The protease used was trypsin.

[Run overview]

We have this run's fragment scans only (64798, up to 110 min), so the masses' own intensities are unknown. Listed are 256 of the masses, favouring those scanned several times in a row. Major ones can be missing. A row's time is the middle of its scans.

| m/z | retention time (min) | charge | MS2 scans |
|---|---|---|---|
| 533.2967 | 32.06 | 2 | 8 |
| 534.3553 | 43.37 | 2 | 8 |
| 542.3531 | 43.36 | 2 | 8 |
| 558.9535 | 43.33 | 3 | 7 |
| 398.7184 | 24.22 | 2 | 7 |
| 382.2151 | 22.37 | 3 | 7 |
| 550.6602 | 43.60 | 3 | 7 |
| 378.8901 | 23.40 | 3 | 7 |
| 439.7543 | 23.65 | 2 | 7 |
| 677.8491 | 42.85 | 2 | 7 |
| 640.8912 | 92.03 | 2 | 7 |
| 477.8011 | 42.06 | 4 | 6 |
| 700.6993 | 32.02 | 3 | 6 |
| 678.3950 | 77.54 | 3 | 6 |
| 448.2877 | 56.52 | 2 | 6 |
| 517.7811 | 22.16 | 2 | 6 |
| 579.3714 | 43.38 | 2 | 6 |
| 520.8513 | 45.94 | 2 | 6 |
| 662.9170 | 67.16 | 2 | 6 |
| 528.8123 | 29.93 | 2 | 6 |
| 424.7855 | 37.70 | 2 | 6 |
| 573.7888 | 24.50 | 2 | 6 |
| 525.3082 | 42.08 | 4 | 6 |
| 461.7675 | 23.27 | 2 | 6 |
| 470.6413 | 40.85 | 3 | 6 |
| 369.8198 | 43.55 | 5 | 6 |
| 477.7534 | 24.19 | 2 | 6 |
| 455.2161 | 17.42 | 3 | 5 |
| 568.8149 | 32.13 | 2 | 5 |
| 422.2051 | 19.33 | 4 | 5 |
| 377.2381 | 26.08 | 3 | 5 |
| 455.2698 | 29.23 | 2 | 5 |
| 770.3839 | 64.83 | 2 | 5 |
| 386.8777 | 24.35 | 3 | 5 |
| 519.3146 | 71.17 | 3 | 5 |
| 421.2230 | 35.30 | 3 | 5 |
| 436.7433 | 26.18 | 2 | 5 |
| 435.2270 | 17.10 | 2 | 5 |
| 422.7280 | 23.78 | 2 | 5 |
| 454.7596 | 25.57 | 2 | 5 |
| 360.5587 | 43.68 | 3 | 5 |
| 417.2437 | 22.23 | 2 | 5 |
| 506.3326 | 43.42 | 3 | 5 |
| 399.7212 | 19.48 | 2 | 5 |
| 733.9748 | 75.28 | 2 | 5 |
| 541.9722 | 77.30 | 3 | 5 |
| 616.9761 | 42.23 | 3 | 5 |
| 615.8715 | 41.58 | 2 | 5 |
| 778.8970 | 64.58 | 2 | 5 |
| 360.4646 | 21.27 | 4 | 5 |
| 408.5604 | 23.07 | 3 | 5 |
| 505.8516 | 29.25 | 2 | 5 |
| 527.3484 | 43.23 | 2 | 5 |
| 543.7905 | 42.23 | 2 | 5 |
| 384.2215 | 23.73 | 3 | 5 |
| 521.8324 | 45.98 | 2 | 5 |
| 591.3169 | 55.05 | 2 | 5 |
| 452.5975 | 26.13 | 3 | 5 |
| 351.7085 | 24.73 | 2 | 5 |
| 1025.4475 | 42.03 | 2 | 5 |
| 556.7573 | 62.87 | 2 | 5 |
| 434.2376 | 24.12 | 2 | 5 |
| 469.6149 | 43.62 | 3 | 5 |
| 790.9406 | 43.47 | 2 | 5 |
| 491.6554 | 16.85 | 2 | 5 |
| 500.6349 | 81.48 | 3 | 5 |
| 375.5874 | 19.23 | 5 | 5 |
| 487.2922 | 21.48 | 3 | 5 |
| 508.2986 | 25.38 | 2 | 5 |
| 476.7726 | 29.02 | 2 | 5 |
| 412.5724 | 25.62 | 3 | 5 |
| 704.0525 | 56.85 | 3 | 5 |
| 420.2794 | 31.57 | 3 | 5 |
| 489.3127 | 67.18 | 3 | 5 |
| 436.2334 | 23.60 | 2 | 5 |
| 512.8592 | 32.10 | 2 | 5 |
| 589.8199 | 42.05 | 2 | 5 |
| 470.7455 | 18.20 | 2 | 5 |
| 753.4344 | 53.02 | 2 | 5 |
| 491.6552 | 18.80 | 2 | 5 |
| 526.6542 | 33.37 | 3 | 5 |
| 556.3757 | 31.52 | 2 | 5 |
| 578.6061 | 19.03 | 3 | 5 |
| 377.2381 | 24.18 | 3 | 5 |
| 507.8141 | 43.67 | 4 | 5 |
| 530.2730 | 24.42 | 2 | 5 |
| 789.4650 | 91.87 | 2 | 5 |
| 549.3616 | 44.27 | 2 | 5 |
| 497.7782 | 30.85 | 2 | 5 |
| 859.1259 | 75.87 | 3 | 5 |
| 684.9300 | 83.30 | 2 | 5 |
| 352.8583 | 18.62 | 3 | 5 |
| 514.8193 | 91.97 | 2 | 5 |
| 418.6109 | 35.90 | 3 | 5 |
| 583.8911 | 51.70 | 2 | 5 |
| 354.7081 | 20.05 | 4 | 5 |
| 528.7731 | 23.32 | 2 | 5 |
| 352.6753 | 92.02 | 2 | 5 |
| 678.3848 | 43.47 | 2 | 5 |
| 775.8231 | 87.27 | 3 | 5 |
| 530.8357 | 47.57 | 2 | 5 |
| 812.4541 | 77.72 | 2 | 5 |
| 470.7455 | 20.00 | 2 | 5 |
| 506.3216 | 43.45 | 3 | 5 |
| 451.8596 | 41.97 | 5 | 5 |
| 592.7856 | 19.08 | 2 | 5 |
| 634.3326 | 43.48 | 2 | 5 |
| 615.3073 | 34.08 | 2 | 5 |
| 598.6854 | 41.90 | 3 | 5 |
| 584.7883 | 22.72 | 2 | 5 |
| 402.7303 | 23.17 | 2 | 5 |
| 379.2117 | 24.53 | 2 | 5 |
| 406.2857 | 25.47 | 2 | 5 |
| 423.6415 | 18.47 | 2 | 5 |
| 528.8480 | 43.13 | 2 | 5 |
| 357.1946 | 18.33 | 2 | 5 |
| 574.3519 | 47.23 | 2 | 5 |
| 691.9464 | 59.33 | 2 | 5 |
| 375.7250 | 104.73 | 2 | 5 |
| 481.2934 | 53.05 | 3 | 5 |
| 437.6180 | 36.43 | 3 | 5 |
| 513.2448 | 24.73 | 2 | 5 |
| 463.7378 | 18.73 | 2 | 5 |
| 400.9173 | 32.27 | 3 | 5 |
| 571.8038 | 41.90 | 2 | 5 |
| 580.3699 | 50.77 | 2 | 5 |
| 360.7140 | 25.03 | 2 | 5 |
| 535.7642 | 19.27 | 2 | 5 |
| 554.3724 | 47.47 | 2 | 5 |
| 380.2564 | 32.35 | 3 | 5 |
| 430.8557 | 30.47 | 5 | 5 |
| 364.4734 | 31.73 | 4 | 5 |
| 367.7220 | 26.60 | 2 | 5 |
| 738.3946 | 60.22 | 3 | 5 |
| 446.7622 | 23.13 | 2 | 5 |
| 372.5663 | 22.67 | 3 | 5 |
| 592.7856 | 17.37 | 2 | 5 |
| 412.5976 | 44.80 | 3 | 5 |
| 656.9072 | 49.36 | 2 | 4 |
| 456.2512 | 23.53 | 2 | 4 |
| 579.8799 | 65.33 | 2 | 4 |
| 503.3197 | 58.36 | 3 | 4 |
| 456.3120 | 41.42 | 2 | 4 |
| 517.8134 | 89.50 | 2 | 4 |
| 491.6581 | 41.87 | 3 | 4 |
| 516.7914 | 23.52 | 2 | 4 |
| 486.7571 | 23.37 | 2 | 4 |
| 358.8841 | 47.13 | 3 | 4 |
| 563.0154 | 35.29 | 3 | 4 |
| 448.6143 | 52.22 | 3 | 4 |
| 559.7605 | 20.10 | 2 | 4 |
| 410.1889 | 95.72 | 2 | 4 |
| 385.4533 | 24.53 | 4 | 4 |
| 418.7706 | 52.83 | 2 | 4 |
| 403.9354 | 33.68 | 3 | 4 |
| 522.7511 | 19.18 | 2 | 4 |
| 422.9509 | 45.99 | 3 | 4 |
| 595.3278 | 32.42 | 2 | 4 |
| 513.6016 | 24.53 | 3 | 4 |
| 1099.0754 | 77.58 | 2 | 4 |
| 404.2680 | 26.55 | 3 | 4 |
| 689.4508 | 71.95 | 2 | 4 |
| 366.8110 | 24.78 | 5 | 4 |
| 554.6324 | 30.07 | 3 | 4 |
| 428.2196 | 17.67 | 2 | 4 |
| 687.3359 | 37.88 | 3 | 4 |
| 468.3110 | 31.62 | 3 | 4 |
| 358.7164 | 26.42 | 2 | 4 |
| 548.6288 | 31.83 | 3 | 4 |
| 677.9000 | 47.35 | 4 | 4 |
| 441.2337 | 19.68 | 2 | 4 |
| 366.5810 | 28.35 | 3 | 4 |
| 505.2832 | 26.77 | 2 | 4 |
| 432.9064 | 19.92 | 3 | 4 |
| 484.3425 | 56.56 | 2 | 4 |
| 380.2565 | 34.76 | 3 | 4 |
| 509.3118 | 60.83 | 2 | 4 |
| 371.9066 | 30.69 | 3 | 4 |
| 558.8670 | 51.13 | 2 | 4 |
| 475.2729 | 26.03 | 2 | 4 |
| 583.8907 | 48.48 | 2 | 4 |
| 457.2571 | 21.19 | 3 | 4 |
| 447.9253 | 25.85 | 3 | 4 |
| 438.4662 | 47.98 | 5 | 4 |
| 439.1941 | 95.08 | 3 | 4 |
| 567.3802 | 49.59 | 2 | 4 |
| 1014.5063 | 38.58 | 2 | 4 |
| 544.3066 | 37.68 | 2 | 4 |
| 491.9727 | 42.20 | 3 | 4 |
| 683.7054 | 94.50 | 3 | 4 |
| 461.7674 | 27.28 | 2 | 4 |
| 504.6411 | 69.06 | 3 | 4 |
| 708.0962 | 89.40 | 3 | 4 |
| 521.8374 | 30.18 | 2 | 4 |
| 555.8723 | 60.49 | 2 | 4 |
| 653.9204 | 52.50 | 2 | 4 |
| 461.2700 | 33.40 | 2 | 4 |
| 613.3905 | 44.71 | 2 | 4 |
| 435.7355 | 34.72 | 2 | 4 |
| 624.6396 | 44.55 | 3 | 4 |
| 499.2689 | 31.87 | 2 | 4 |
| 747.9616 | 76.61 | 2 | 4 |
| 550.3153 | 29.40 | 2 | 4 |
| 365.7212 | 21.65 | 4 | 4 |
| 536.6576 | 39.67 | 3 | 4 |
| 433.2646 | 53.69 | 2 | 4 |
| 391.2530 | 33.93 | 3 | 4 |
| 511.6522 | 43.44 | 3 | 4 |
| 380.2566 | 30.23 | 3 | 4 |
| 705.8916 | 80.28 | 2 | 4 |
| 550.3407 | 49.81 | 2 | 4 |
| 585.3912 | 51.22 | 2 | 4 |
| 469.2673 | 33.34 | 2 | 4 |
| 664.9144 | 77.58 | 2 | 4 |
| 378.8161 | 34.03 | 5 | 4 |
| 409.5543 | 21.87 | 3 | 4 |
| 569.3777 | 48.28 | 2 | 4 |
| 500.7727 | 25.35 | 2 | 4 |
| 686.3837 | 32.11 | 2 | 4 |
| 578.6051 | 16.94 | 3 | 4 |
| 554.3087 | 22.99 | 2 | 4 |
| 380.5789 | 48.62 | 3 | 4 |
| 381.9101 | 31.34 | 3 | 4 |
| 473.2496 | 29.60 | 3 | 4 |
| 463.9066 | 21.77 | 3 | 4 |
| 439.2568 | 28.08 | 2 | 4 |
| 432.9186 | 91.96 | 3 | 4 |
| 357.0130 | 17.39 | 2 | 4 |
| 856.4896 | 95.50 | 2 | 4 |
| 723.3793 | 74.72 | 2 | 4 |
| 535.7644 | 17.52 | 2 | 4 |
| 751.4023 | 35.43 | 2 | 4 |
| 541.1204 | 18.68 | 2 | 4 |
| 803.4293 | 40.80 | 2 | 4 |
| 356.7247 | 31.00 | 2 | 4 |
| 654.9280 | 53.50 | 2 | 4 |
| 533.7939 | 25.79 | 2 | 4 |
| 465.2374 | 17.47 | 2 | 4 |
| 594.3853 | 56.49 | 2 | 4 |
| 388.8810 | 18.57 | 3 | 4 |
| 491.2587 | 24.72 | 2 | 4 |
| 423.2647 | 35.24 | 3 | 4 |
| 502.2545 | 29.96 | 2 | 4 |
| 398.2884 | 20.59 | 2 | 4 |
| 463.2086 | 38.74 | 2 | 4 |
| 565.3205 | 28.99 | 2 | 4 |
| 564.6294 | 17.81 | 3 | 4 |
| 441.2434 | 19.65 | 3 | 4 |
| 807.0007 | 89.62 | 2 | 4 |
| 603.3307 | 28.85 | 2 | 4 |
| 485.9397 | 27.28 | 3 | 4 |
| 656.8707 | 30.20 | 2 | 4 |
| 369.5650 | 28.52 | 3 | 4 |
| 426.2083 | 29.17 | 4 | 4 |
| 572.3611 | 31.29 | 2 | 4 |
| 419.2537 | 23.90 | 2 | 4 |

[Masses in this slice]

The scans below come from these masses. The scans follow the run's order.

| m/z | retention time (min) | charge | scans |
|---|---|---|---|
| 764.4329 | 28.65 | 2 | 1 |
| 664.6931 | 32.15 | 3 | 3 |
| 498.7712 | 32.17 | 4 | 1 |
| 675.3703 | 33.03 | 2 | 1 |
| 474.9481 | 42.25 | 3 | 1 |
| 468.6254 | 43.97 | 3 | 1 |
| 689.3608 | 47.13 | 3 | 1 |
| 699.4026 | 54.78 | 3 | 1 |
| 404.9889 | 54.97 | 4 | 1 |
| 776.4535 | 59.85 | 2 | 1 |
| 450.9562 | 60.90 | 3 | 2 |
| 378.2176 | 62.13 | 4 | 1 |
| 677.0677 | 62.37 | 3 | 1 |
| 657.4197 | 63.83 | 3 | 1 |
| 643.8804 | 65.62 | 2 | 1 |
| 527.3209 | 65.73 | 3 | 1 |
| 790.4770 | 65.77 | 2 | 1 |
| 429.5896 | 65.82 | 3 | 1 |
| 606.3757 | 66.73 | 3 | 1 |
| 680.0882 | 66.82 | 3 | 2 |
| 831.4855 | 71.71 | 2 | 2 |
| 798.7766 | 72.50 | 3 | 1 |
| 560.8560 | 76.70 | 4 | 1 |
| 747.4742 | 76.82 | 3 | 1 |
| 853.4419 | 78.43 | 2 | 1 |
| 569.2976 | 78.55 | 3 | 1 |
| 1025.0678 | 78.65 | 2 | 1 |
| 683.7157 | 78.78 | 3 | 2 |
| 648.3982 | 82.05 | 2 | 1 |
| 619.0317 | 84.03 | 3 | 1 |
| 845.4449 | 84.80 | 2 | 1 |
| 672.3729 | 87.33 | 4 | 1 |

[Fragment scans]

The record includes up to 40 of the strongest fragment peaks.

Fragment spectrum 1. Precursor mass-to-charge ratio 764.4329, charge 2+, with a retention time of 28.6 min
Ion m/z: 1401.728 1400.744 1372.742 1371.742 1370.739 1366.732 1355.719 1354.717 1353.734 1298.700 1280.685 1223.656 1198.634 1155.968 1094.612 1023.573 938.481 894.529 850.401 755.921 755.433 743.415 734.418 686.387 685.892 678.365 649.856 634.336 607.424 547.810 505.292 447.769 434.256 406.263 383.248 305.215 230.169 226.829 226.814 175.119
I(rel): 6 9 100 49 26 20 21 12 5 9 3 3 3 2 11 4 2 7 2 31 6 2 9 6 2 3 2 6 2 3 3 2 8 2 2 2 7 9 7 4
Leading candidate: [TMTpro]-EAEESAK[TMTpro]R
P(correct): 99%
Interpreted peaks:
m/z 175.12: y1
m/z 607.42: y2
m/z 383.25: y4^2
m/z 894.53: y5
m/z 447.77: y5^2
m/z 1023.57: y6
m/z 1094.61: y7
m/z 547.81: y7^2
m/z 434.26: b1
m/z 505.29: b2
m/z 634.34: b3
m/z 850.40: b5
m/z 1353.73: b7
m/z 406.26: a1
m/z 755.43: p-18^2
m/z 755.92: p-17^2
m/z 305.22: whole tag

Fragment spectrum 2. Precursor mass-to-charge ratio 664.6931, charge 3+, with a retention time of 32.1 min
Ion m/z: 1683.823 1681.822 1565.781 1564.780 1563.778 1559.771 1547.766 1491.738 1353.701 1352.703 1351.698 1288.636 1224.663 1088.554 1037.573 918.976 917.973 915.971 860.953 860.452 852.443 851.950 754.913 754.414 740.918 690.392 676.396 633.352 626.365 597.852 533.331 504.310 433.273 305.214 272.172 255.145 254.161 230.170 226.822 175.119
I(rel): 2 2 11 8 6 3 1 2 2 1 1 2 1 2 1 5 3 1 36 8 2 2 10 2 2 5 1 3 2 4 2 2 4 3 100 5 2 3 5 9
Leading candidate: [TMTpro]-QAEK[TMTpro]EGQEPDPR
P(correct): 99%
Interpreted peaks:
m/z 175.12: y1
m/z 272.17: y2
m/z 433.27: b1
m/z 504.31: b2
m/z 633.35: b3
m/z 533.33: b4^2
m/z 597.85: b5^2
m/z 626.37: b6^2
m/z 690.39: b7^2
m/z 754.91: b8^2
m/z 860.95: b10^2
m/z 254.16: y2-18
m/z 255.15: y2-17
m/z 851.95: b10-18^2
m/z 852.44: b10-17^2
m/z 305.21: whole tag

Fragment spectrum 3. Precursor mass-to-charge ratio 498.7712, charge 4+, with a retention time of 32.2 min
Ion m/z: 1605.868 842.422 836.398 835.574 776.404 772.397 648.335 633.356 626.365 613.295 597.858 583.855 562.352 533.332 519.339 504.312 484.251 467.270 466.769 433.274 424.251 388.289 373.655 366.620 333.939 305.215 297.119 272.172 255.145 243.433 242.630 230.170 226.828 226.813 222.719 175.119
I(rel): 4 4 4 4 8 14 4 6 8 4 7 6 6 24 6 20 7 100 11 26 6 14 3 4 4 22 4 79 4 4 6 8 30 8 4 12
Same neutral mass as scan 2, in a different charge state and at about the same time. Recurring here: that scan's b1, b2, b3, b4^2, b5^2, b6^2, y1 and y2.
Leading candidate: [TMTpro]-QAEK[TMTpro]EGQEPDPR
P(correct): 99%
Interpreted peaks:
m/z 175.12: y1
m/z 272.17: y2
m/z 484.25: y4
m/z 242.63: y4^2
m/z 613.30: y5
m/z 433.27: b1
m/z 504.31: b2
m/z 633.36: b3
m/z 533.33: b4^2
m/z 597.86: b5^2
m/z 626.37: b6^2
m/z 1605.87: b9
m/z 255.15: y2-17
m/z 562.35: EK[TMTpro] internal
m/z 305.22: whole tag

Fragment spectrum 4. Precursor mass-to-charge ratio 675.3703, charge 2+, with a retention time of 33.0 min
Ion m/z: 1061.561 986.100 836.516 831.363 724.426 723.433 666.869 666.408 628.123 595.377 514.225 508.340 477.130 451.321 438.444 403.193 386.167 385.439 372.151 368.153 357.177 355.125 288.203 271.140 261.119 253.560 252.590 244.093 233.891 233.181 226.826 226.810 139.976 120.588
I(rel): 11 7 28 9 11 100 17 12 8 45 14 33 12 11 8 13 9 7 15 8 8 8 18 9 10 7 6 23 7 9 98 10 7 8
Leading candidate: AAQDQIGASGK[TMTpro]
P(correct): 99%
Interpreted peaks:
m/z 451.32: y1
m/z 508.34: y2
m/z 595.38: y3
m/z 666.41: y4
m/z 723.43: y5
m/z 836.52: y6
m/z 271.14: b3
m/z 386.17: b4
m/z 514.23: b5
m/z 368.15: b4-18
m/z 244.09: QD internal
m/z 357.18: DQI internal
m/z 372.15: QDQ internal

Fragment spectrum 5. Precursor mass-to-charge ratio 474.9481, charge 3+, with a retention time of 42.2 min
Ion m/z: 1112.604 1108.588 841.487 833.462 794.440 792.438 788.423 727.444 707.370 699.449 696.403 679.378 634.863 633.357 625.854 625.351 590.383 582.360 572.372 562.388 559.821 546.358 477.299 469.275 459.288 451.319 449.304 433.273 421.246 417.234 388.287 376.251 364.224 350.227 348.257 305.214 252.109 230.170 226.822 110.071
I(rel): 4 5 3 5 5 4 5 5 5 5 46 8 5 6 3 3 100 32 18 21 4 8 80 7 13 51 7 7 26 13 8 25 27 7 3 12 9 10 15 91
Leading candidate: [TMTpro]-ATLHNMK[TMTpro]
P(correct): 90%
Interpreted peaks:
m/z 451.32: y1
m/z 582.36: y2
m/z 696.40: y3
m/z 833.46: y4
m/z 417.23: y4^2
m/z 376.25: b1
m/z 477.30: b2
m/z 590.38: b3
m/z 727.44: b4
m/z 364.22: b4^2
m/z 841.49: b5
m/z 421.25: b5^2
m/z 679.38: y3-17
m/z 459.29: b2-18
m/z 572.37: b3-18
m/z 348.26: a1
m/z 449.30: a2
m/z 562.39: a3
m/z 699.45: a4
m/z 469.28: p-17^3
m/z 252.11: HN internal
m/z 110.07: immonium H
m/z 305.21: whole tag

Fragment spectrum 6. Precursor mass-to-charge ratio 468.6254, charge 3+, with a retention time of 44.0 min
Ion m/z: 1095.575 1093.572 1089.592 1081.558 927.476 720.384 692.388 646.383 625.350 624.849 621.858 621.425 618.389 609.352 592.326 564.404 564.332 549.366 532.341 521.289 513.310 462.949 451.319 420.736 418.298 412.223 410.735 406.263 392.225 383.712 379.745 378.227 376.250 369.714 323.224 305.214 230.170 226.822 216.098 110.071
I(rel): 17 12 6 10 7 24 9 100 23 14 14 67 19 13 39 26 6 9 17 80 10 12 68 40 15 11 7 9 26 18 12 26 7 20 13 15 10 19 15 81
Leading candidate: [TMTpro]-LGGNHGIK[TMTpro]
P(correct): 99%
Interpreted peaks:
m/z 451.32: y1
m/z 564.40: y2
m/z 621.43: y3
m/z 379.75: y4^2
m/z 418.30: b1
m/z 532.34: b3
m/z 646.38: b4
m/z 392.23: b5^2
m/z 420.74: b6^2
m/z 383.71: b5-17^2
m/z 412.22: b6-17^2
m/z 618.39: a4
m/z 462.95: p-17^3
m/z 110.07: immonium H
m/z 305.21: whole tag

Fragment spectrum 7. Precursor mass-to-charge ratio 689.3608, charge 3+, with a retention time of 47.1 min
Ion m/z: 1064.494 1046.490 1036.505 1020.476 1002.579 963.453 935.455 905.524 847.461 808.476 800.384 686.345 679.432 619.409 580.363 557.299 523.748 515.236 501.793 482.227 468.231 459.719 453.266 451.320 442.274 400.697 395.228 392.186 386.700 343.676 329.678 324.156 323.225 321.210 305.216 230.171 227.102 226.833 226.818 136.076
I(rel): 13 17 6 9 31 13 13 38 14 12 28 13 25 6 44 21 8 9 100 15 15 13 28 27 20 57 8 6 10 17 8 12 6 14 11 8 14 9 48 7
Leading candidate: [TMTpro]-HDENYTPPEVEK[TMTpro]
P(correct): 99%
Interpreted peaks:
m/z 451.32: y1
m/z 580.36: y2
m/z 679.43: y3
m/z 808.48: y4
m/z 905.52: y5
m/z 453.27: y5^2
m/z 1002.58: y6
m/z 501.79: y6^2
m/z 442.27: b1
m/z 557.30: b2
m/z 686.35: b3
m/z 343.68: b3^2
m/z 800.38: b4
m/z 400.70: b4^2
m/z 963.45: b5
m/z 482.23: b5^2
m/z 1064.49: b6
m/z 392.19: b4-17^2
m/z 1046.49: b6-18
m/z 523.75: b6-18^2
m/z 935.46: a5
m/z 1036.51: a6
m/z 227.10: PE internal
m/z 324.16: PPE internal
m/z 136.08: immonium Y
m/z 305.22: whole tag

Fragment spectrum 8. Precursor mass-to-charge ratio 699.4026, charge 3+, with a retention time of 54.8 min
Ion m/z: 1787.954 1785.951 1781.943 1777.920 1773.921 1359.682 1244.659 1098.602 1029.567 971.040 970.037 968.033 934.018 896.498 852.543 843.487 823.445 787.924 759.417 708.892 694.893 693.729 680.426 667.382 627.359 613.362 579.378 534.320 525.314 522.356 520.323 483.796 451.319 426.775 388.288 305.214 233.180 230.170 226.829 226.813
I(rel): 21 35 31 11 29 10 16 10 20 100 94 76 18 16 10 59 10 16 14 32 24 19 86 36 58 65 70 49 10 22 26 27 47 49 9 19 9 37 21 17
Leading candidate: [TMTpro]-K[TMTpro]DNTWYTGAK[TMTpro]
P(correct): 99%
Interpreted peaks:
m/z 451.32: y1
m/z 522.36: y2
m/z 579.38: y3
m/z 680.43: y4
m/z 843.49: y5
m/z 1029.57: y6
m/z 1244.66: y8
m/z 1359.68: y9
m/z 852.54: b2
m/z 426.78: b2^2
m/z 483.80: b3^2
m/z 534.32: b4^2
m/z 627.36: b5^2
m/z 708.89: b6^2
m/z 759.42: b7^2
m/z 787.92: b8^2
m/z 823.45: b9^2
m/z 525.31: b4-18^2
m/z 693.73: p-17^3
m/z 305.21: whole tag

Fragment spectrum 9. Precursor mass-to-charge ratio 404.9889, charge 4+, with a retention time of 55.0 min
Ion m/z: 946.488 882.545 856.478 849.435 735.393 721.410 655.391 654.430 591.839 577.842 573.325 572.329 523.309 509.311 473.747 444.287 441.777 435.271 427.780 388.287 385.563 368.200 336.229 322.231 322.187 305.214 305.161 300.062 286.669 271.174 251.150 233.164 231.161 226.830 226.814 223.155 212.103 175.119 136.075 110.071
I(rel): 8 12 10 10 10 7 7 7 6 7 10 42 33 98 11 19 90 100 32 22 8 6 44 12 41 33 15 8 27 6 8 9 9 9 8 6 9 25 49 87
Leading candidate: [TMTpro]-RPLPNYHLFR
P(correct): 99%
Interpreted peaks:
m/z 175.12: y1
m/z 322.19: y2
m/z 435.27: y3
m/z 572.33: y4
m/z 286.67: y4^2
m/z 735.39: y5
m/z 368.20: y5^2
m/z 849.44: y6
m/z 946.49: y7
m/z 473.75: y7^2
m/z 231.16: b1^2
m/z 336.23: b3^2
m/z 882.55: b5
m/z 441.78: b5^2
m/z 523.31: b6^2
m/z 591.84: b7^2
m/z 305.16: y2-17
m/z 271.17: b2-17^2
m/z 654.43: b3-17
m/z 212.10: PN internal
m/z 223.16: HL-28 internal
m/z 251.15: HL internal
m/z 110.07: immonium H
m/z 136.08: immonium Y
m/z 305.21: whole tag

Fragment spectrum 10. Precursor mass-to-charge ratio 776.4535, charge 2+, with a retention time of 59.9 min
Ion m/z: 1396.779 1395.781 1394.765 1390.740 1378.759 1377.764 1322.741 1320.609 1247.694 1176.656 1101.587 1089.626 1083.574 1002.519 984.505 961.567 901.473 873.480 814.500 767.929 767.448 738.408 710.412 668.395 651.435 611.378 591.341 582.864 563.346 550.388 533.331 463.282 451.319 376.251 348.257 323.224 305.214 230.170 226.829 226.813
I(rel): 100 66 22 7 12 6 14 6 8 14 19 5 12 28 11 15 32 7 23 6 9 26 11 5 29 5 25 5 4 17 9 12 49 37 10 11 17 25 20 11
Leading candidate: [TMTpro]-ASQFYTVK[TMTpro]
P(correct): 99%
Interpreted peaks:
m/z 451.32: y1
m/z 550.39: y2
m/z 651.44: y3
m/z 814.50: y4
m/z 961.57: y5
m/z 1089.63: y6
m/z 1176.66: y7
m/z 376.25: b1
m/z 463.28: b2
m/z 591.34: b3
m/z 738.41: b4
m/z 901.47: b5
m/z 1002.52: b6
m/z 1101.59: b7
m/z 984.51: b6-18
m/z 1083.57: b7-18
m/z 348.26: a1
m/z 563.35: a3
m/z 710.41: a4
m/z 873.48: a5
m/z 767.45: p-18^2
m/z 305.21: whole tag

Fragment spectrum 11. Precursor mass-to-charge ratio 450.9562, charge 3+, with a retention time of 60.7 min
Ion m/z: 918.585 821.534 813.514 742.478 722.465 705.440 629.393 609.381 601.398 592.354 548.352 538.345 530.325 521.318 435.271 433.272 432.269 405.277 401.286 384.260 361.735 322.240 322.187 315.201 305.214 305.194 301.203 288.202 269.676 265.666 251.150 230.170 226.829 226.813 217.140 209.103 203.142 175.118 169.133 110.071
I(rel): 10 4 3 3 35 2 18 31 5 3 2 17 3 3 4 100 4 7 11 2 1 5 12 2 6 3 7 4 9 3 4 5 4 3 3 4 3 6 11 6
Leading candidate: [TMTpro]-QPVIAHLIR
P(correct): 99%
Interpreted peaks:
m/z 175.12: y1
m/z 288.20: y2
m/z 401.29: y3
m/z 538.35: y4
m/z 269.68: y4^2
m/z 609.38: y5
m/z 305.19: y5^2
m/z 722.47: y6
m/z 361.74: y6^2
m/z 821.53: y7
m/z 918.59: y8
m/z 433.27: b1
m/z 530.33: b2
m/z 629.39: b3
m/z 742.48: b4
m/z 813.51: b5
m/z 384.26: y3-17
m/z 521.32: y4-17
m/z 592.35: y5-17
m/z 705.44: y6-17
m/z 405.28: a1
m/z 601.40: a3
m/z 209.10: AH internal
m/z 251.15: HL internal
m/z 322.19: IAH internal
m/z 435.27: IAHL internal
m/z 110.07: immonium H
m/z 305.21: whole tag

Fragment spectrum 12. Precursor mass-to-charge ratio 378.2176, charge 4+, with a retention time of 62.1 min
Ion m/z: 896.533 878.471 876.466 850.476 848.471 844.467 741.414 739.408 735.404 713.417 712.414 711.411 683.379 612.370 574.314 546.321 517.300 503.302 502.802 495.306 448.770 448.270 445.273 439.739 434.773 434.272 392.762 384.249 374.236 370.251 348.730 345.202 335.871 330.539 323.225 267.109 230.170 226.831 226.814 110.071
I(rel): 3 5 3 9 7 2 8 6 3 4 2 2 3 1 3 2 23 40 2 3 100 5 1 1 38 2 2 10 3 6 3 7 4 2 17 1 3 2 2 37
Leading candidate: no confident match

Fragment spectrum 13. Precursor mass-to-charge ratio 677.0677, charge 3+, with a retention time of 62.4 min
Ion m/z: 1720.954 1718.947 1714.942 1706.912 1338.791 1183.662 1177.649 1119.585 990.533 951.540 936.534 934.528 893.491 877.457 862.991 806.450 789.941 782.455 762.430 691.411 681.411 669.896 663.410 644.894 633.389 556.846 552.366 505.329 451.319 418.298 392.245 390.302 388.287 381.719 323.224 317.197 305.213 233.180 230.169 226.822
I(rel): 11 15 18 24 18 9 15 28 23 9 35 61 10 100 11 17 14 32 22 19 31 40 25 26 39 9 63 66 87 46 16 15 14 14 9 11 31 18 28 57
Leading candidate: [TMTpro]-LSWPENK[TMTpro]DK[TMTpro]
P(correct): 99%
Interpreted peaks:
m/z 451.32: y1
m/z 556.85: y4^2
m/z 1338.79: y6
m/z 669.90: y6^2
m/z 806.45: y8^2
m/z 418.30: b1
m/z 505.33: b2
m/z 691.41: b3
m/z 789.94: b8^2
m/z 390.30: a1
m/z 663.41: a3
m/z 305.21: whole tag
Likely interfering peptide: [TMTpro]-SIQEDLEQTETK[TMTpro], charge 3, m/z 677.04; its peaks: y2 552.37, b3 633.39, y3 681.41, b4 762.43, y4 782.46, b5 877.46, b7 1119.59

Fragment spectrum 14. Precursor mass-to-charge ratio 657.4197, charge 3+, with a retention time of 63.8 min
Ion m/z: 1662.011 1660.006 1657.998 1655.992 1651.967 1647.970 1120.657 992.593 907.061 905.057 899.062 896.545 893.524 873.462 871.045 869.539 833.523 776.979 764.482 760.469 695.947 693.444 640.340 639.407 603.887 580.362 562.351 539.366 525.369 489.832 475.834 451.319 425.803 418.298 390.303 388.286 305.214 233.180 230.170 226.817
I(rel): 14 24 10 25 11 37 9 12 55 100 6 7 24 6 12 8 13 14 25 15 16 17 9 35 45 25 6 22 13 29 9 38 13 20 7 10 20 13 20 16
Leading candidate: [TMTpro]-LK[TMTpro]QVEALEK[TMTpro]
P(correct): 99%
Interpreted peaks:
m/z 451.32: y1
m/z 580.36: y2
m/z 693.44: y3
m/z 764.48: y4
m/z 893.52: y5
m/z 992.59: y6
m/z 1120.66: y7
m/z 776.98: y8^2
m/z 418.30: b1
m/z 425.80: b2^2
m/z 489.83: b3^2
m/z 539.37: b4^2
m/z 603.89: b5^2
m/z 639.41: b6^2
m/z 695.95: b7^2
m/z 760.47: b8^2
m/z 562.35: y2-18
m/z 390.30: a1
m/z 305.21: whole tag

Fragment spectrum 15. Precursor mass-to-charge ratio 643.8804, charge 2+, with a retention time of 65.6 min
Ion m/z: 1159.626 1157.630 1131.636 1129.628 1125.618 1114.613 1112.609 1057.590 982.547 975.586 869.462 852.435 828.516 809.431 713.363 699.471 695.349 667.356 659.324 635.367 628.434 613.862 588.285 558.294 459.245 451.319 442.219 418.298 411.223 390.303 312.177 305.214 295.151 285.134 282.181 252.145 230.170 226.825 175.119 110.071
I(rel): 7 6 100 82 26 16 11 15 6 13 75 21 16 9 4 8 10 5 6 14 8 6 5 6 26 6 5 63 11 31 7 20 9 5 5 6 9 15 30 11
Leading candidate: [TMTpro]-LPLAEFHR
P(correct): 99%
Interpreted peaks:
m/z 175.12: y1
m/z 312.18: y2
m/z 459.25: y3
m/z 588.29: y4
m/z 659.32: y5
m/z 869.46: y7
m/z 418.30: b1
m/z 628.43: b3
m/z 699.47: b4
m/z 828.52: b5
m/z 975.59: b6
m/z 295.15: y2-17
m/z 442.22: y3-17
m/z 852.44: y7-17
m/z 390.30: a1
m/z 635.37: p-17^2
m/z 282.18: PLA internal
m/z 285.13: FH internal
m/z 411.22: PLAE internal
m/z 558.29: PLAEF internal
m/z 695.35: PLAEFH internal
m/z 110.07: immonium H
m/z 305.21: whole tag

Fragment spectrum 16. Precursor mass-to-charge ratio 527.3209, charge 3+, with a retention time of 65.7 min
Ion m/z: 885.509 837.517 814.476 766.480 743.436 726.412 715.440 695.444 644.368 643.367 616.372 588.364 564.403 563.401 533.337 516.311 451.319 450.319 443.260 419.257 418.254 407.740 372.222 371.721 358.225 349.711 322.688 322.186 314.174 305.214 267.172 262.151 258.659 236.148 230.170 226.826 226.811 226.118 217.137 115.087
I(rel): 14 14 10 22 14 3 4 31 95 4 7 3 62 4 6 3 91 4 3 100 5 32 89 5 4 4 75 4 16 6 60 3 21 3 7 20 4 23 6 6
Leading candidate: [TMTpro]-NPQVAAMLK[TMTpro]
P(correct): 99%
Interpreted peaks:
m/z 451.32: y1
m/z 564.40: y2
m/z 695.44: y3
m/z 766.48: y4
m/z 837.52: y5
m/z 419.26: b1
m/z 516.31: b2
m/z 644.37: b3
m/z 743.44: b4
m/z 814.48: b5
m/z 885.51: b6
m/z 726.41: b4-17
m/z 616.37: a3
m/z 715.44: a4
m/z 226.12: PQ internal
m/z 305.21: whole tag

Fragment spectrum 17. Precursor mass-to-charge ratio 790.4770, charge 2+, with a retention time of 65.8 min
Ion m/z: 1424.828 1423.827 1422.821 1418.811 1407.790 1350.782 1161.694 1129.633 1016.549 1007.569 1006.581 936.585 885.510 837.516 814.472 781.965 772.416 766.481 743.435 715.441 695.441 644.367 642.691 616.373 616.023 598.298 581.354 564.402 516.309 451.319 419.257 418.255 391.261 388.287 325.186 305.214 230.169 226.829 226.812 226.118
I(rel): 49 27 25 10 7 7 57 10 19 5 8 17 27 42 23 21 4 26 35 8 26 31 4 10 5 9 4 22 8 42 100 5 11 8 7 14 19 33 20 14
Same neutral mass as scan 16, at another charge and at about the same time. Shared peaks include scan 16's b4, b5, b6, y1, y2, y3, y4 and y5.
Leading candidate: [TMTpro]-NPQVAAMLK[TMTpro]
P(correct): 99%
Interpreted peaks:
m/z 451.32: y1
m/z 564.40: y2
m/z 695.44: y3
m/z 766.48: y4
m/z 837.52: y5
m/z 936.59: y6
m/z 1161.69: y8
m/z 581.35: y8^2
m/z 419.26: b1
m/z 516.31: b2
m/z 644.37: b3
m/z 743.44: b4
m/z 814.47: b5
m/z 885.51: b6
m/z 1016.55: b7
m/z 1129.63: b8
m/z 391.26: a1
m/z 616.37: a3
m/z 715.44: a4
m/z 781.97: p-17^2
m/z 226.12: PQ internal
m/z 325.19: PQV internal
m/z 598.30: PQVAAM internal
m/z 305.21: whole tag

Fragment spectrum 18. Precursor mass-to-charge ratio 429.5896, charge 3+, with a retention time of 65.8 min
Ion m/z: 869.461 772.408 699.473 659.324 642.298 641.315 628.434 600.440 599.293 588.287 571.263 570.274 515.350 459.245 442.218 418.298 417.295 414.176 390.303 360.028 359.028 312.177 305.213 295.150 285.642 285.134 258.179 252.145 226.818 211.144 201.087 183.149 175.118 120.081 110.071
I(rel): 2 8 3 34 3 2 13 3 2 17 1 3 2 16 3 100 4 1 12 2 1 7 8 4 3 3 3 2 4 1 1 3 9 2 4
The same neutral mass as scan 15, in a different charge state and at about the same time. Recurring here: that scan's b3, b4, y1, y2, y3, y4, y5 and y7.
Leading candidate: [TMTpro]-LPLAEFHR
P(correct): 99%
Interpreted peaks:
m/z 175.12: y1
m/z 312.18: y2
m/z 459.25: y3
m/z 588.29: y4
m/z 659.32: y5
m/z 772.41: y6
m/z 869.46: y7
m/z 418.30: b1
m/z 515.35: b2
m/z 628.43: b3
m/z 699.47: b4
m/z 295.15: y2-17
m/z 442.22: y3-17
m/z 570.27: y4-18
m/z 571.26: y4-17
m/z 285.64: y4-18^2
m/z 641.32: y5-18
m/z 642.30: y5-17
m/z 390.30: a1
m/z 600.44: a3
m/z 183.15: PL-28 internal
m/z 201.09: AE internal
m/z 211.14: PL internal
m/z 285.13: FH internal
m/z 414.18: EFH internal
m/z 110.07: immonium H
m/z 120.08: immonium F
m/z 305.21: whole tag

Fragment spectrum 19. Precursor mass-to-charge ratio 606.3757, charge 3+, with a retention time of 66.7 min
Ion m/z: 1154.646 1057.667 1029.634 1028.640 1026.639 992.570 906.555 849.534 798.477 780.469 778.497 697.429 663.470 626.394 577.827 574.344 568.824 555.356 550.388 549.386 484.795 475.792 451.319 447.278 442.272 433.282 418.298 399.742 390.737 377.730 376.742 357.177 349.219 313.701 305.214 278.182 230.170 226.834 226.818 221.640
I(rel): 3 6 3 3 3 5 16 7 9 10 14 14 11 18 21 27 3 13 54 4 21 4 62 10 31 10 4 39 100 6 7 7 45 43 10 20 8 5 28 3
Leading candidate: [TMTpro]-HLAATIGADIVK[TMTpro]
P(correct): 99%
Interpreted peaks:
m/z 451.32: y1
m/z 550.39: y2
m/z 663.47: y3
m/z 778.50: y4
m/z 849.53: y5
m/z 906.56: y6
m/z 442.27: b1
m/z 221.64: b1^2
m/z 555.36: b2
m/z 278.18: b2^2
m/z 626.39: b3
m/z 313.70: b3^2
m/z 697.43: b4
m/z 349.22: b4^2
m/z 798.48: b5
m/z 399.74: b5^2
m/z 484.80: b7^2
m/z 1154.65: b9
m/z 577.83: b9^2
m/z 780.47: b5-18
m/z 390.74: b5-18^2
m/z 447.28: b6-18^2
m/z 475.79: b7-18^2
m/z 568.82: b9-18^2
m/z 357.18: IGAD internal
m/z 305.21: whole tag

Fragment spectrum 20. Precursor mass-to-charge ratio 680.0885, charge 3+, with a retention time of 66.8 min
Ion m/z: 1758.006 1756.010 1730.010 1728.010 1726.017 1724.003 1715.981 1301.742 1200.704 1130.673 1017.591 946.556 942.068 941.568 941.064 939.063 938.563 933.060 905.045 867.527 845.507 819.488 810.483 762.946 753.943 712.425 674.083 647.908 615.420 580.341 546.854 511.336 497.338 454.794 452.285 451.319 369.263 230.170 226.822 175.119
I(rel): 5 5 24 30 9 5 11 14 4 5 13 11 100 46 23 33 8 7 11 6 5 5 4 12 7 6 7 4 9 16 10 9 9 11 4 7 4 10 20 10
Leading candidate: [TMTpro]-K[TMTpro]GNIATTETLLIR
P(correct): 99%
Interpreted peaks:
m/z 175.12: y1
m/z 615.42: y5
m/z 845.51: y7
m/z 946.56: y8
m/z 1017.59: y9
m/z 1130.67: y10
m/z 1301.74: y12
m/z 369.26: b1^2
m/z 454.79: b3^2
m/z 511.34: b4^2
m/z 546.85: b5^2
m/z 647.91: b7^2
m/z 712.43: b8^2
m/z 762.95: b9^2
m/z 819.49: b10^2
m/z 497.34: y4-17
m/z 753.94: b9-18^2
m/z 810.48: b10-18^2
m/z 867.53: b11-17^2
m/z 674.08: p-18^3

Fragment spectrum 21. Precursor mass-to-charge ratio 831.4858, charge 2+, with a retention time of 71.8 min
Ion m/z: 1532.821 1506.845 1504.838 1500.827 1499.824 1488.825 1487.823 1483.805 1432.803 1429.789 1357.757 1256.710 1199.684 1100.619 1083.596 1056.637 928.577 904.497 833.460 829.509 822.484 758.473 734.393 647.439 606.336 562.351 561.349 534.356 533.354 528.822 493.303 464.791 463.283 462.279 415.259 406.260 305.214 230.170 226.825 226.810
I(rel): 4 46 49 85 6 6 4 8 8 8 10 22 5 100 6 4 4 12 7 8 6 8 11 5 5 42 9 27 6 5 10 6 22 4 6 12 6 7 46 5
Leading candidate: [TMTpro]-TGVPVAVGAFAVNR
P(correct): 99%
Interpreted peaks:
m/z 606.34: y5
m/z 734.39: y7
m/z 833.46: y8
m/z 904.50: y9
m/z 1100.62: y11
m/z 1199.68: y12
m/z 1256.71: y13
m/z 406.26: b1
m/z 463.28: b2
m/z 562.35: b3
m/z 758.47: b5
m/z 829.51: b6
m/z 928.58: b7
m/z 1056.64: b9
m/z 1083.60: y11-17
m/z 534.36: a3
m/z 822.48: p-18^2
m/z 305.21: whole tag

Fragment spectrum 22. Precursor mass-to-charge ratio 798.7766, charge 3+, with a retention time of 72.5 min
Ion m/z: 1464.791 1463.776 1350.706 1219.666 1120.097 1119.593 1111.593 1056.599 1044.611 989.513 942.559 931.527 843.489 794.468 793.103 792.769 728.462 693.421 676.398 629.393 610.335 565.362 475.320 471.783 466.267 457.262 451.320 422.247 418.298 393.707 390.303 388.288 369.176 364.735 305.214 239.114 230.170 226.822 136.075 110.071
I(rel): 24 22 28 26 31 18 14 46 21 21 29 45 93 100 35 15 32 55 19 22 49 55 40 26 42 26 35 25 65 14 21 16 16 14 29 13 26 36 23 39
Leading candidate: [TMTpro]-LGPGVDVNYMLHTQNK[TMTpro]
P(correct): 99%
Interpreted peaks:
m/z 451.32: y1
m/z 565.36: y2
m/z 693.42: y3
m/z 794.47: y4
m/z 931.53: y5
m/z 466.27: y5^2
m/z 1044.61: y6
m/z 418.30: b1
m/z 475.32: b2
m/z 629.39: b4
m/z 728.46: b5
m/z 843.49: b6
m/z 942.56: b7
m/z 1056.60: b8
m/z 1219.67: b9
m/z 1350.71: b10
m/z 1463.78: b11
m/z 676.40: y3-17
m/z 457.26: y5-18^2
m/z 390.30: a1
m/z 792.77: p-18^3
m/z 793.10: p-17^3
m/z 239.11: HT internal
m/z 369.18: PGVD internal
m/z 110.07: immonium H
m/z 136.08: immonium Y
m/z 305.21: whole tag
m/z 1464.79: b11 13C

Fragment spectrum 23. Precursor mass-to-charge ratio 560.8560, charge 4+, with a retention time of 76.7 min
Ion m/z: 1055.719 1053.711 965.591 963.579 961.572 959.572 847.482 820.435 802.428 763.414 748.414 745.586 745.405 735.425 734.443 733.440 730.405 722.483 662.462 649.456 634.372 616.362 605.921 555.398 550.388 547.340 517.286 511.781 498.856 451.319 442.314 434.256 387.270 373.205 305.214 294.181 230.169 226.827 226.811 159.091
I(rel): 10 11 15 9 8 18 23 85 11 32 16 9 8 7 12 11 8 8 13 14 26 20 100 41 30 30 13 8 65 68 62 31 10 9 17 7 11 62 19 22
Leading candidate: [TMTpro]-ELSEGPITLIK[TMTpro]K[TMTpro]
P(correct): 99%
Interpreted peaks:
m/z 451.32: y1
m/z 442.31: y2^2
m/z 498.86: y3^2
m/z 555.40: y4^2
m/z 605.92: y5^2
m/z 662.46: y6^2
m/z 434.26: b1
m/z 547.34: b2
m/z 634.37: b3
m/z 763.41: b4
m/z 820.44: b5
m/z 616.36: b3-18
m/z 745.41: b4-18
m/z 802.43: b5-18
m/z 305.21: whole tag

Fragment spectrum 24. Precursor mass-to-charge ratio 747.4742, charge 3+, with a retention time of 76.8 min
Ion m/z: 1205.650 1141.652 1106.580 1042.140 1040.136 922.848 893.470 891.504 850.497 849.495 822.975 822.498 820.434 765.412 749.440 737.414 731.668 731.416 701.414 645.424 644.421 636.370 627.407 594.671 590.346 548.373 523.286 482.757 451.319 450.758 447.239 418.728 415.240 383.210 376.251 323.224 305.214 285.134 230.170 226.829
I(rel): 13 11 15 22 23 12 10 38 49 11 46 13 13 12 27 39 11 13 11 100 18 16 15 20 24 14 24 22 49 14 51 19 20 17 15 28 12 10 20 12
Leading candidate: [TMTpro]-ELSEGPITLIK[TMTpro]K[TMTpro]
P(correct): 60%
Close rivals: something else (prob. 40%)
Interpreted peaks:
m/z 451.32: y1
m/z 820.43: b5
m/z 305.21: whole tag
Likely interfering peptide: [TMTpro]-GLDFIPPK[TMTpro], charge 2, m/z 747.96; its peaks: y2 548.37, b3 590.35, y3 645.42, b4 737.41, b5 850.50

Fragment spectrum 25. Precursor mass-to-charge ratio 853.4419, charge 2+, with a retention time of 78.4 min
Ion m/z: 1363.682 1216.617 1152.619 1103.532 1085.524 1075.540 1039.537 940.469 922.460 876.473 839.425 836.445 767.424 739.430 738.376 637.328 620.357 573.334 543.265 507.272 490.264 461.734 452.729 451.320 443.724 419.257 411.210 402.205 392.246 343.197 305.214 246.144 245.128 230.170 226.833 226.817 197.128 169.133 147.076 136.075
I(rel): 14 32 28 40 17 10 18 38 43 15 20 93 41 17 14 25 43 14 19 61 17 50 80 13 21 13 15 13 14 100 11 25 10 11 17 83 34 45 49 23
Leading candidate: [TMTpro]-NAM[Oxidation]TTTYLFPVQ
P(correct): 99%
Interpreted peaks:
m/z 147.08: y1
m/z 246.14: y2
m/z 343.20: y3
m/z 490.26: y4
m/z 419.26: b1
m/z 637.33: b3
m/z 738.38: b4
m/z 839.43: b5
m/z 940.47: b6
m/z 1103.53: b7
m/z 1216.62: b8
m/z 1363.68: b9
m/z 573.33: b3-64
m/z 876.47: b6-64
m/z 922.46: b6-18
m/z 1039.54: b7-64
m/z 1085.52: b7-18
m/z 1152.62: b8-64
m/z 1075.54: a7
m/z 136.08: immonium Y
m/z 305.21: whole tag

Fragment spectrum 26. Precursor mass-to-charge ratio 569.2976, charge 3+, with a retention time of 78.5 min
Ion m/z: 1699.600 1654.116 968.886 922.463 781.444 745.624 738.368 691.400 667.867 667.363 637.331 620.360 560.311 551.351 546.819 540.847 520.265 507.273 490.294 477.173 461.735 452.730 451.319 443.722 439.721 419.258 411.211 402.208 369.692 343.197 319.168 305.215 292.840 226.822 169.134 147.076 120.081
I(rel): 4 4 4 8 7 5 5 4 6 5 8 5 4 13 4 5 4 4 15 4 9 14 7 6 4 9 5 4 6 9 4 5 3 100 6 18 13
Same neutral mass as scan 25, in a different charge state and at about the same time. Shared peaks include that scan's b1, b3, y1 and y3.
Leading candidate: [TMTpro]-NAM[Oxidation]TTTYLFPVQ
P(correct): 99%
Interpreted peaks:
m/z 147.08: y1
m/z 343.20: y3
m/z 419.26: b1
m/z 490.29: b2
m/z 637.33: b3
m/z 922.46: b6-18
m/z 120.08: immonium F
m/z 305.22: whole tag

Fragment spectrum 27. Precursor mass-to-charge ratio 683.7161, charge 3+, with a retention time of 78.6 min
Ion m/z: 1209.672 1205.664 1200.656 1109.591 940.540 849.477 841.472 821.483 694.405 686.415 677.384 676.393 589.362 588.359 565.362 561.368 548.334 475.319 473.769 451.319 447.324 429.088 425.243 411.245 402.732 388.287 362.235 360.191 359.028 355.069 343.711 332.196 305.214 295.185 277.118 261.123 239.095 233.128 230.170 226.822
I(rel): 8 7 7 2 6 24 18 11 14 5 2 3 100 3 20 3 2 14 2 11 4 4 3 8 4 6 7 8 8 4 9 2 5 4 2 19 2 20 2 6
Leading candidate: [TMTpro]-GINPYPYVFENK[TMTpro]
P(correct): 99%
Interpreted peaks:
m/z 451.32: y1
m/z 565.36: y2
m/z 694.41: y3
m/z 841.47: y4
m/z 940.54: y5
m/z 1200.66: y7
m/z 362.24: b1
m/z 475.32: b2
m/z 589.36: b3
m/z 686.42: b4
m/z 849.48: b5
m/z 1109.59: b7
m/z 548.33: y2-17
m/z 676.39: y3-18
m/z 677.38: y3-17
m/z 447.32: a2
m/z 561.37: a3
m/z 821.48: a5
m/z 233.13: PY-28 internal
m/z 261.12: PY internal
m/z 277.12: FE internal
m/z 360.19: PYV internal
m/z 305.21: whole tag

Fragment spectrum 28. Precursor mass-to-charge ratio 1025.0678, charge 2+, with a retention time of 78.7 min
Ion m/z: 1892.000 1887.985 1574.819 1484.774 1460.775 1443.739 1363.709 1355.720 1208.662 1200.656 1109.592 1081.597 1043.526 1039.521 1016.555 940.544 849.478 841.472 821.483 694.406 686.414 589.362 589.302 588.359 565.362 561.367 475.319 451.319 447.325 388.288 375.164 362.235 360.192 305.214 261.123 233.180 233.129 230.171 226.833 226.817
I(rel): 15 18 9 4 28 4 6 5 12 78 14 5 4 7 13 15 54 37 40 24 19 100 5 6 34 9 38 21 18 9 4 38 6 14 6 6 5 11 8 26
The same neutral mass as scan 27, at another charge and at about the same time. Shared peaks include scan 27's b5, b7, y1, y2, y3, y4, y5 and y7.
Leading candidate: [TMTpro]-GINPYPYVFENK[TMTpro]
P(correct): 99%
Interpreted peaks:
m/z 451.32: y1
m/z 565.36: y2
m/z 694.41: y3
m/z 841.47: y4
m/z 940.54: y5
m/z 1200.66: y7
m/z 1363.71: y8
m/z 1460.78: y9
m/z 1574.82: y10
m/z 362.24: b1
m/z 475.32: b2
m/z 589.36: b3
m/z 686.41: b4
m/z 849.48: b5
m/z 1109.59: b7
m/z 1208.66: b8
m/z 1355.72: b9
m/z 1484.77: b10
m/z 1443.74: y9-17
m/z 447.33: a2
m/z 561.37: a3
m/z 821.48: a5
m/z 1081.60: a7
m/z 1016.56: p-17^2
m/z 233.13: PY-28 internal
m/z 261.12: PY internal
m/z 360.19: PYV internal
m/z 375.16: NPY internal
m/z 305.21: whole tag

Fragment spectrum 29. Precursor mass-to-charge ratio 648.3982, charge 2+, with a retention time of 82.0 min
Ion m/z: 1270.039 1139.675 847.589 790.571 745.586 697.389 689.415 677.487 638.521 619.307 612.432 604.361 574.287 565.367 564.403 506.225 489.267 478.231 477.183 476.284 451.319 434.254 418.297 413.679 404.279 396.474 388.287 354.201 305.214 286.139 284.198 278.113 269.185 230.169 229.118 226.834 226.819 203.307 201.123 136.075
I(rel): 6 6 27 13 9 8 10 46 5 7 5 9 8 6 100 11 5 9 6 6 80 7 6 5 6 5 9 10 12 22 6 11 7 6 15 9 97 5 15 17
Leading candidate: DLGYGLLLK[TMTpro]
P(correct): 99%
Interpreted peaks:
m/z 451.32: y1
m/z 564.40: y2
m/z 677.49: y3
m/z 790.57: y4
m/z 847.59: y5
m/z 229.12: b2
m/z 286.14: b3
m/z 506.23: b5
m/z 619.31: b6
m/z 201.12: a2
m/z 478.23: a5
m/z 278.11: GYG internal
m/z 284.20: GLL internal
m/z 136.08: immonium Y
m/z 305.21: whole tag

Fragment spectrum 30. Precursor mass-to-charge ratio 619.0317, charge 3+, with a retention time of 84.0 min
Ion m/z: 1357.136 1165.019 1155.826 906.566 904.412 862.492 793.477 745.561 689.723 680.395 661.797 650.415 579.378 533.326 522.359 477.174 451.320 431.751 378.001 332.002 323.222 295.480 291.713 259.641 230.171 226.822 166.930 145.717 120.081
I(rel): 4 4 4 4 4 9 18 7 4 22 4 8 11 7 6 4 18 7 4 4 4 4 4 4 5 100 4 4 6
Leading candidate: [TMTpro]-DIFLLSPDAGAK[TMTpro]
P(correct): 99%
Interpreted peaks:
m/z 451.32: y1
m/z 522.36: y2
m/z 579.38: y3
m/z 650.42: y4
m/z 862.49: y6
m/z 431.75: y6^2
m/z 533.33: b2
m/z 680.40: b3
m/z 793.48: b4
m/z 906.57: b5
m/z 120.08: immonium F

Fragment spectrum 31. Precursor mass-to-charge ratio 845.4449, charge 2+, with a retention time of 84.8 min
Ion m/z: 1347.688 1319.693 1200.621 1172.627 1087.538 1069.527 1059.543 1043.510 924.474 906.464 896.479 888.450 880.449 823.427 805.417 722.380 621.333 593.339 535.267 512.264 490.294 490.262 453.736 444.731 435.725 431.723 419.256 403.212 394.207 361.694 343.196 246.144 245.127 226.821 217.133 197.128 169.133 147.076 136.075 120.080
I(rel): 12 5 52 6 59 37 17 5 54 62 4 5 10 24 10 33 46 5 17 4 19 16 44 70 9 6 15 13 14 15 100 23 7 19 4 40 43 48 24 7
Relative to scan 25, this peptide measures about 15.99 Da lighter. The peaks in common include scan 25's b1, y1, y2, y3 and y4. Moved by the same mass: that scan's b3 to 621.33, b4 to 722.38, b5 to 823.43, b6 to 924.47, b7 to 1087.54.
Leading candidate: [TMTpro]-NAMTTTYLFPVQ
P(correct): 99%
Interpreted peaks:
m/z 147.08: y1
m/z 246.14: y2
m/z 343.20: y3
m/z 490.26: y4
m/z 419.26: b1
m/z 490.29: b2
m/z 621.33: b3
m/z 722.38: b4
m/z 823.43: b5
m/z 924.47: b6
m/z 1087.54: b7
m/z 1200.62: b8
m/z 1347.69: b9
m/z 805.42: b5-18
m/z 906.46: b6-18
m/z 1069.53: b7-18
m/z 593.34: a3
m/z 896.48: a6
m/z 1059.54: a7
m/z 1172.63: a8
m/z 1319.69: a9
m/z 169.13: PV-28 internal
m/z 197.13: PV internal
m/z 217.13: FP-28 internal
m/z 245.13: FP internal
m/z 120.08: immonium F
m/z 136.08: immonium Y

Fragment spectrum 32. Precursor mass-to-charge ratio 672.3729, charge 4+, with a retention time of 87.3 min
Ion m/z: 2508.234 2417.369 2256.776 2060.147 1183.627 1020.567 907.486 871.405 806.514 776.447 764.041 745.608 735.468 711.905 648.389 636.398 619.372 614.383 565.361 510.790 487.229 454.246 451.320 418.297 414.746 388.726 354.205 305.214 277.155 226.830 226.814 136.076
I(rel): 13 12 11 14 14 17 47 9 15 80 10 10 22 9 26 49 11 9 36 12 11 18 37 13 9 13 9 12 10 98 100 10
Leading candidate: [TMTpro]-LTEQMIYLLDQNNAVANK[TMTpro]
P(correct): 99%
Interpreted peaks:
m/z 451.32: y1
m/z 565.36: y2
m/z 636.40: y3
m/z 735.47: y4
m/z 806.51: y5
m/z 418.30: b1
m/z 648.39: b3
m/z 776.45: b4
m/z 907.49: b5
m/z 1020.57: b6
m/z 1183.63: b7
m/z 619.37: y3-17
m/z 277.16: IY internal
m/z 136.08: immonium Y
m/z 305.21: whole tag

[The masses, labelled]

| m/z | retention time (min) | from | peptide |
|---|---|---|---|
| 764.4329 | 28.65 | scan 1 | [TMTpro]-EAEESAK[TMTpro]R |
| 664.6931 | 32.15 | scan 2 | [TMTpro]-QAEK[TMTpro]EGQEPDPR |
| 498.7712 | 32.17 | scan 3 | [TMTpro]-QAEK[TMTpro]EGQEPDPR |
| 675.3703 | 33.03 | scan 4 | AAQDQIGASGK[TMTpro] |
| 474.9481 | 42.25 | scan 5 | [TMTpro]-ATLHNMK[TMTpro] |
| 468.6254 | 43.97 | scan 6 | [TMTpro]-LGGNHGIK[TMTpro] |
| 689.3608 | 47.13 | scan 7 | [TMTpro]-HDENYTPPEVEK[TMTpro] |
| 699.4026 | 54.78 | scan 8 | [TMTpro]-K[TMTpro]DNTWYTGAK[TMTpro] |
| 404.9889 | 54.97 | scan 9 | [TMTpro]-RPLPNYHLFR |
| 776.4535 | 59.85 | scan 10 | [TMTpro]-ASQFYTVK[TMTpro] |
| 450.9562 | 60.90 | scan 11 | [TMTpro]-QPVIAHLIR |
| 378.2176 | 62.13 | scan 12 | not assigned |
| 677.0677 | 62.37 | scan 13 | [TMTpro]-LSWPENK[TMTpro]DK[TMTpro] |
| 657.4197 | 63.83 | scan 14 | [TMTpro]-LK[TMTpro]QVEALEK[TMTpro] |
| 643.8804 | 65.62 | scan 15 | [TMTpro]-LPLAEFHR |
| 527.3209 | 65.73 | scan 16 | [TMTpro]-NPQVAAMLK[TMTpro] |
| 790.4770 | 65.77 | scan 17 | [TMTpro]-NPQVAAMLK[TMTpro] |
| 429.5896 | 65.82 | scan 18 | [TMTpro]-LPLAEFHR |
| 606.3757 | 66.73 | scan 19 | [TMTpro]-HLAATIGADIVK[TMTpro] |
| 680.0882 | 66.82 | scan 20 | [TMTpro]-K[TMTpro]GNIATTETLLIR |
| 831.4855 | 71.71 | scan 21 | [TMTpro]-TGVPVAVGAFAVNR |
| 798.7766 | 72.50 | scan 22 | [TMTpro]-LGPGVDVNYMLHTQNK[TMTpro] |
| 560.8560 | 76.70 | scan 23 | [TMTpro]-ELSEGPITLIK[TMTpro]K[TMTpro] |
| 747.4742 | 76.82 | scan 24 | [TMTpro]-ELSEGPITLIK[TMTpro]K[TMTpro] (uncertain) |
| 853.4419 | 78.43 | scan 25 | [TMTpro]-NAM[Oxidation]TTTYLFPVQ |
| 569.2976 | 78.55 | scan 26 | [TMTpro]-NAM[Oxidation]TTTYLFPVQ |
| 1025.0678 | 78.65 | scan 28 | [TMTpro]-GINPYPYVFENK[TMTpro] |
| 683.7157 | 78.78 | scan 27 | [TMTpro]-GINPYPYVFENK[TMTpro] |
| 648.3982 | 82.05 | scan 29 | DLGYGLLLK[TMTpro] |
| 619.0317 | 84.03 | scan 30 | [TMTpro]-DIFLLSPDAGAK[TMTpro] |
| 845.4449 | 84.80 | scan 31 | [TMTpro]-NAMTTTYLFPVQ |
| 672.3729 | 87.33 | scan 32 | [TMTpro]-LTEQMIYLLDQNNAVANK[TMTpro] |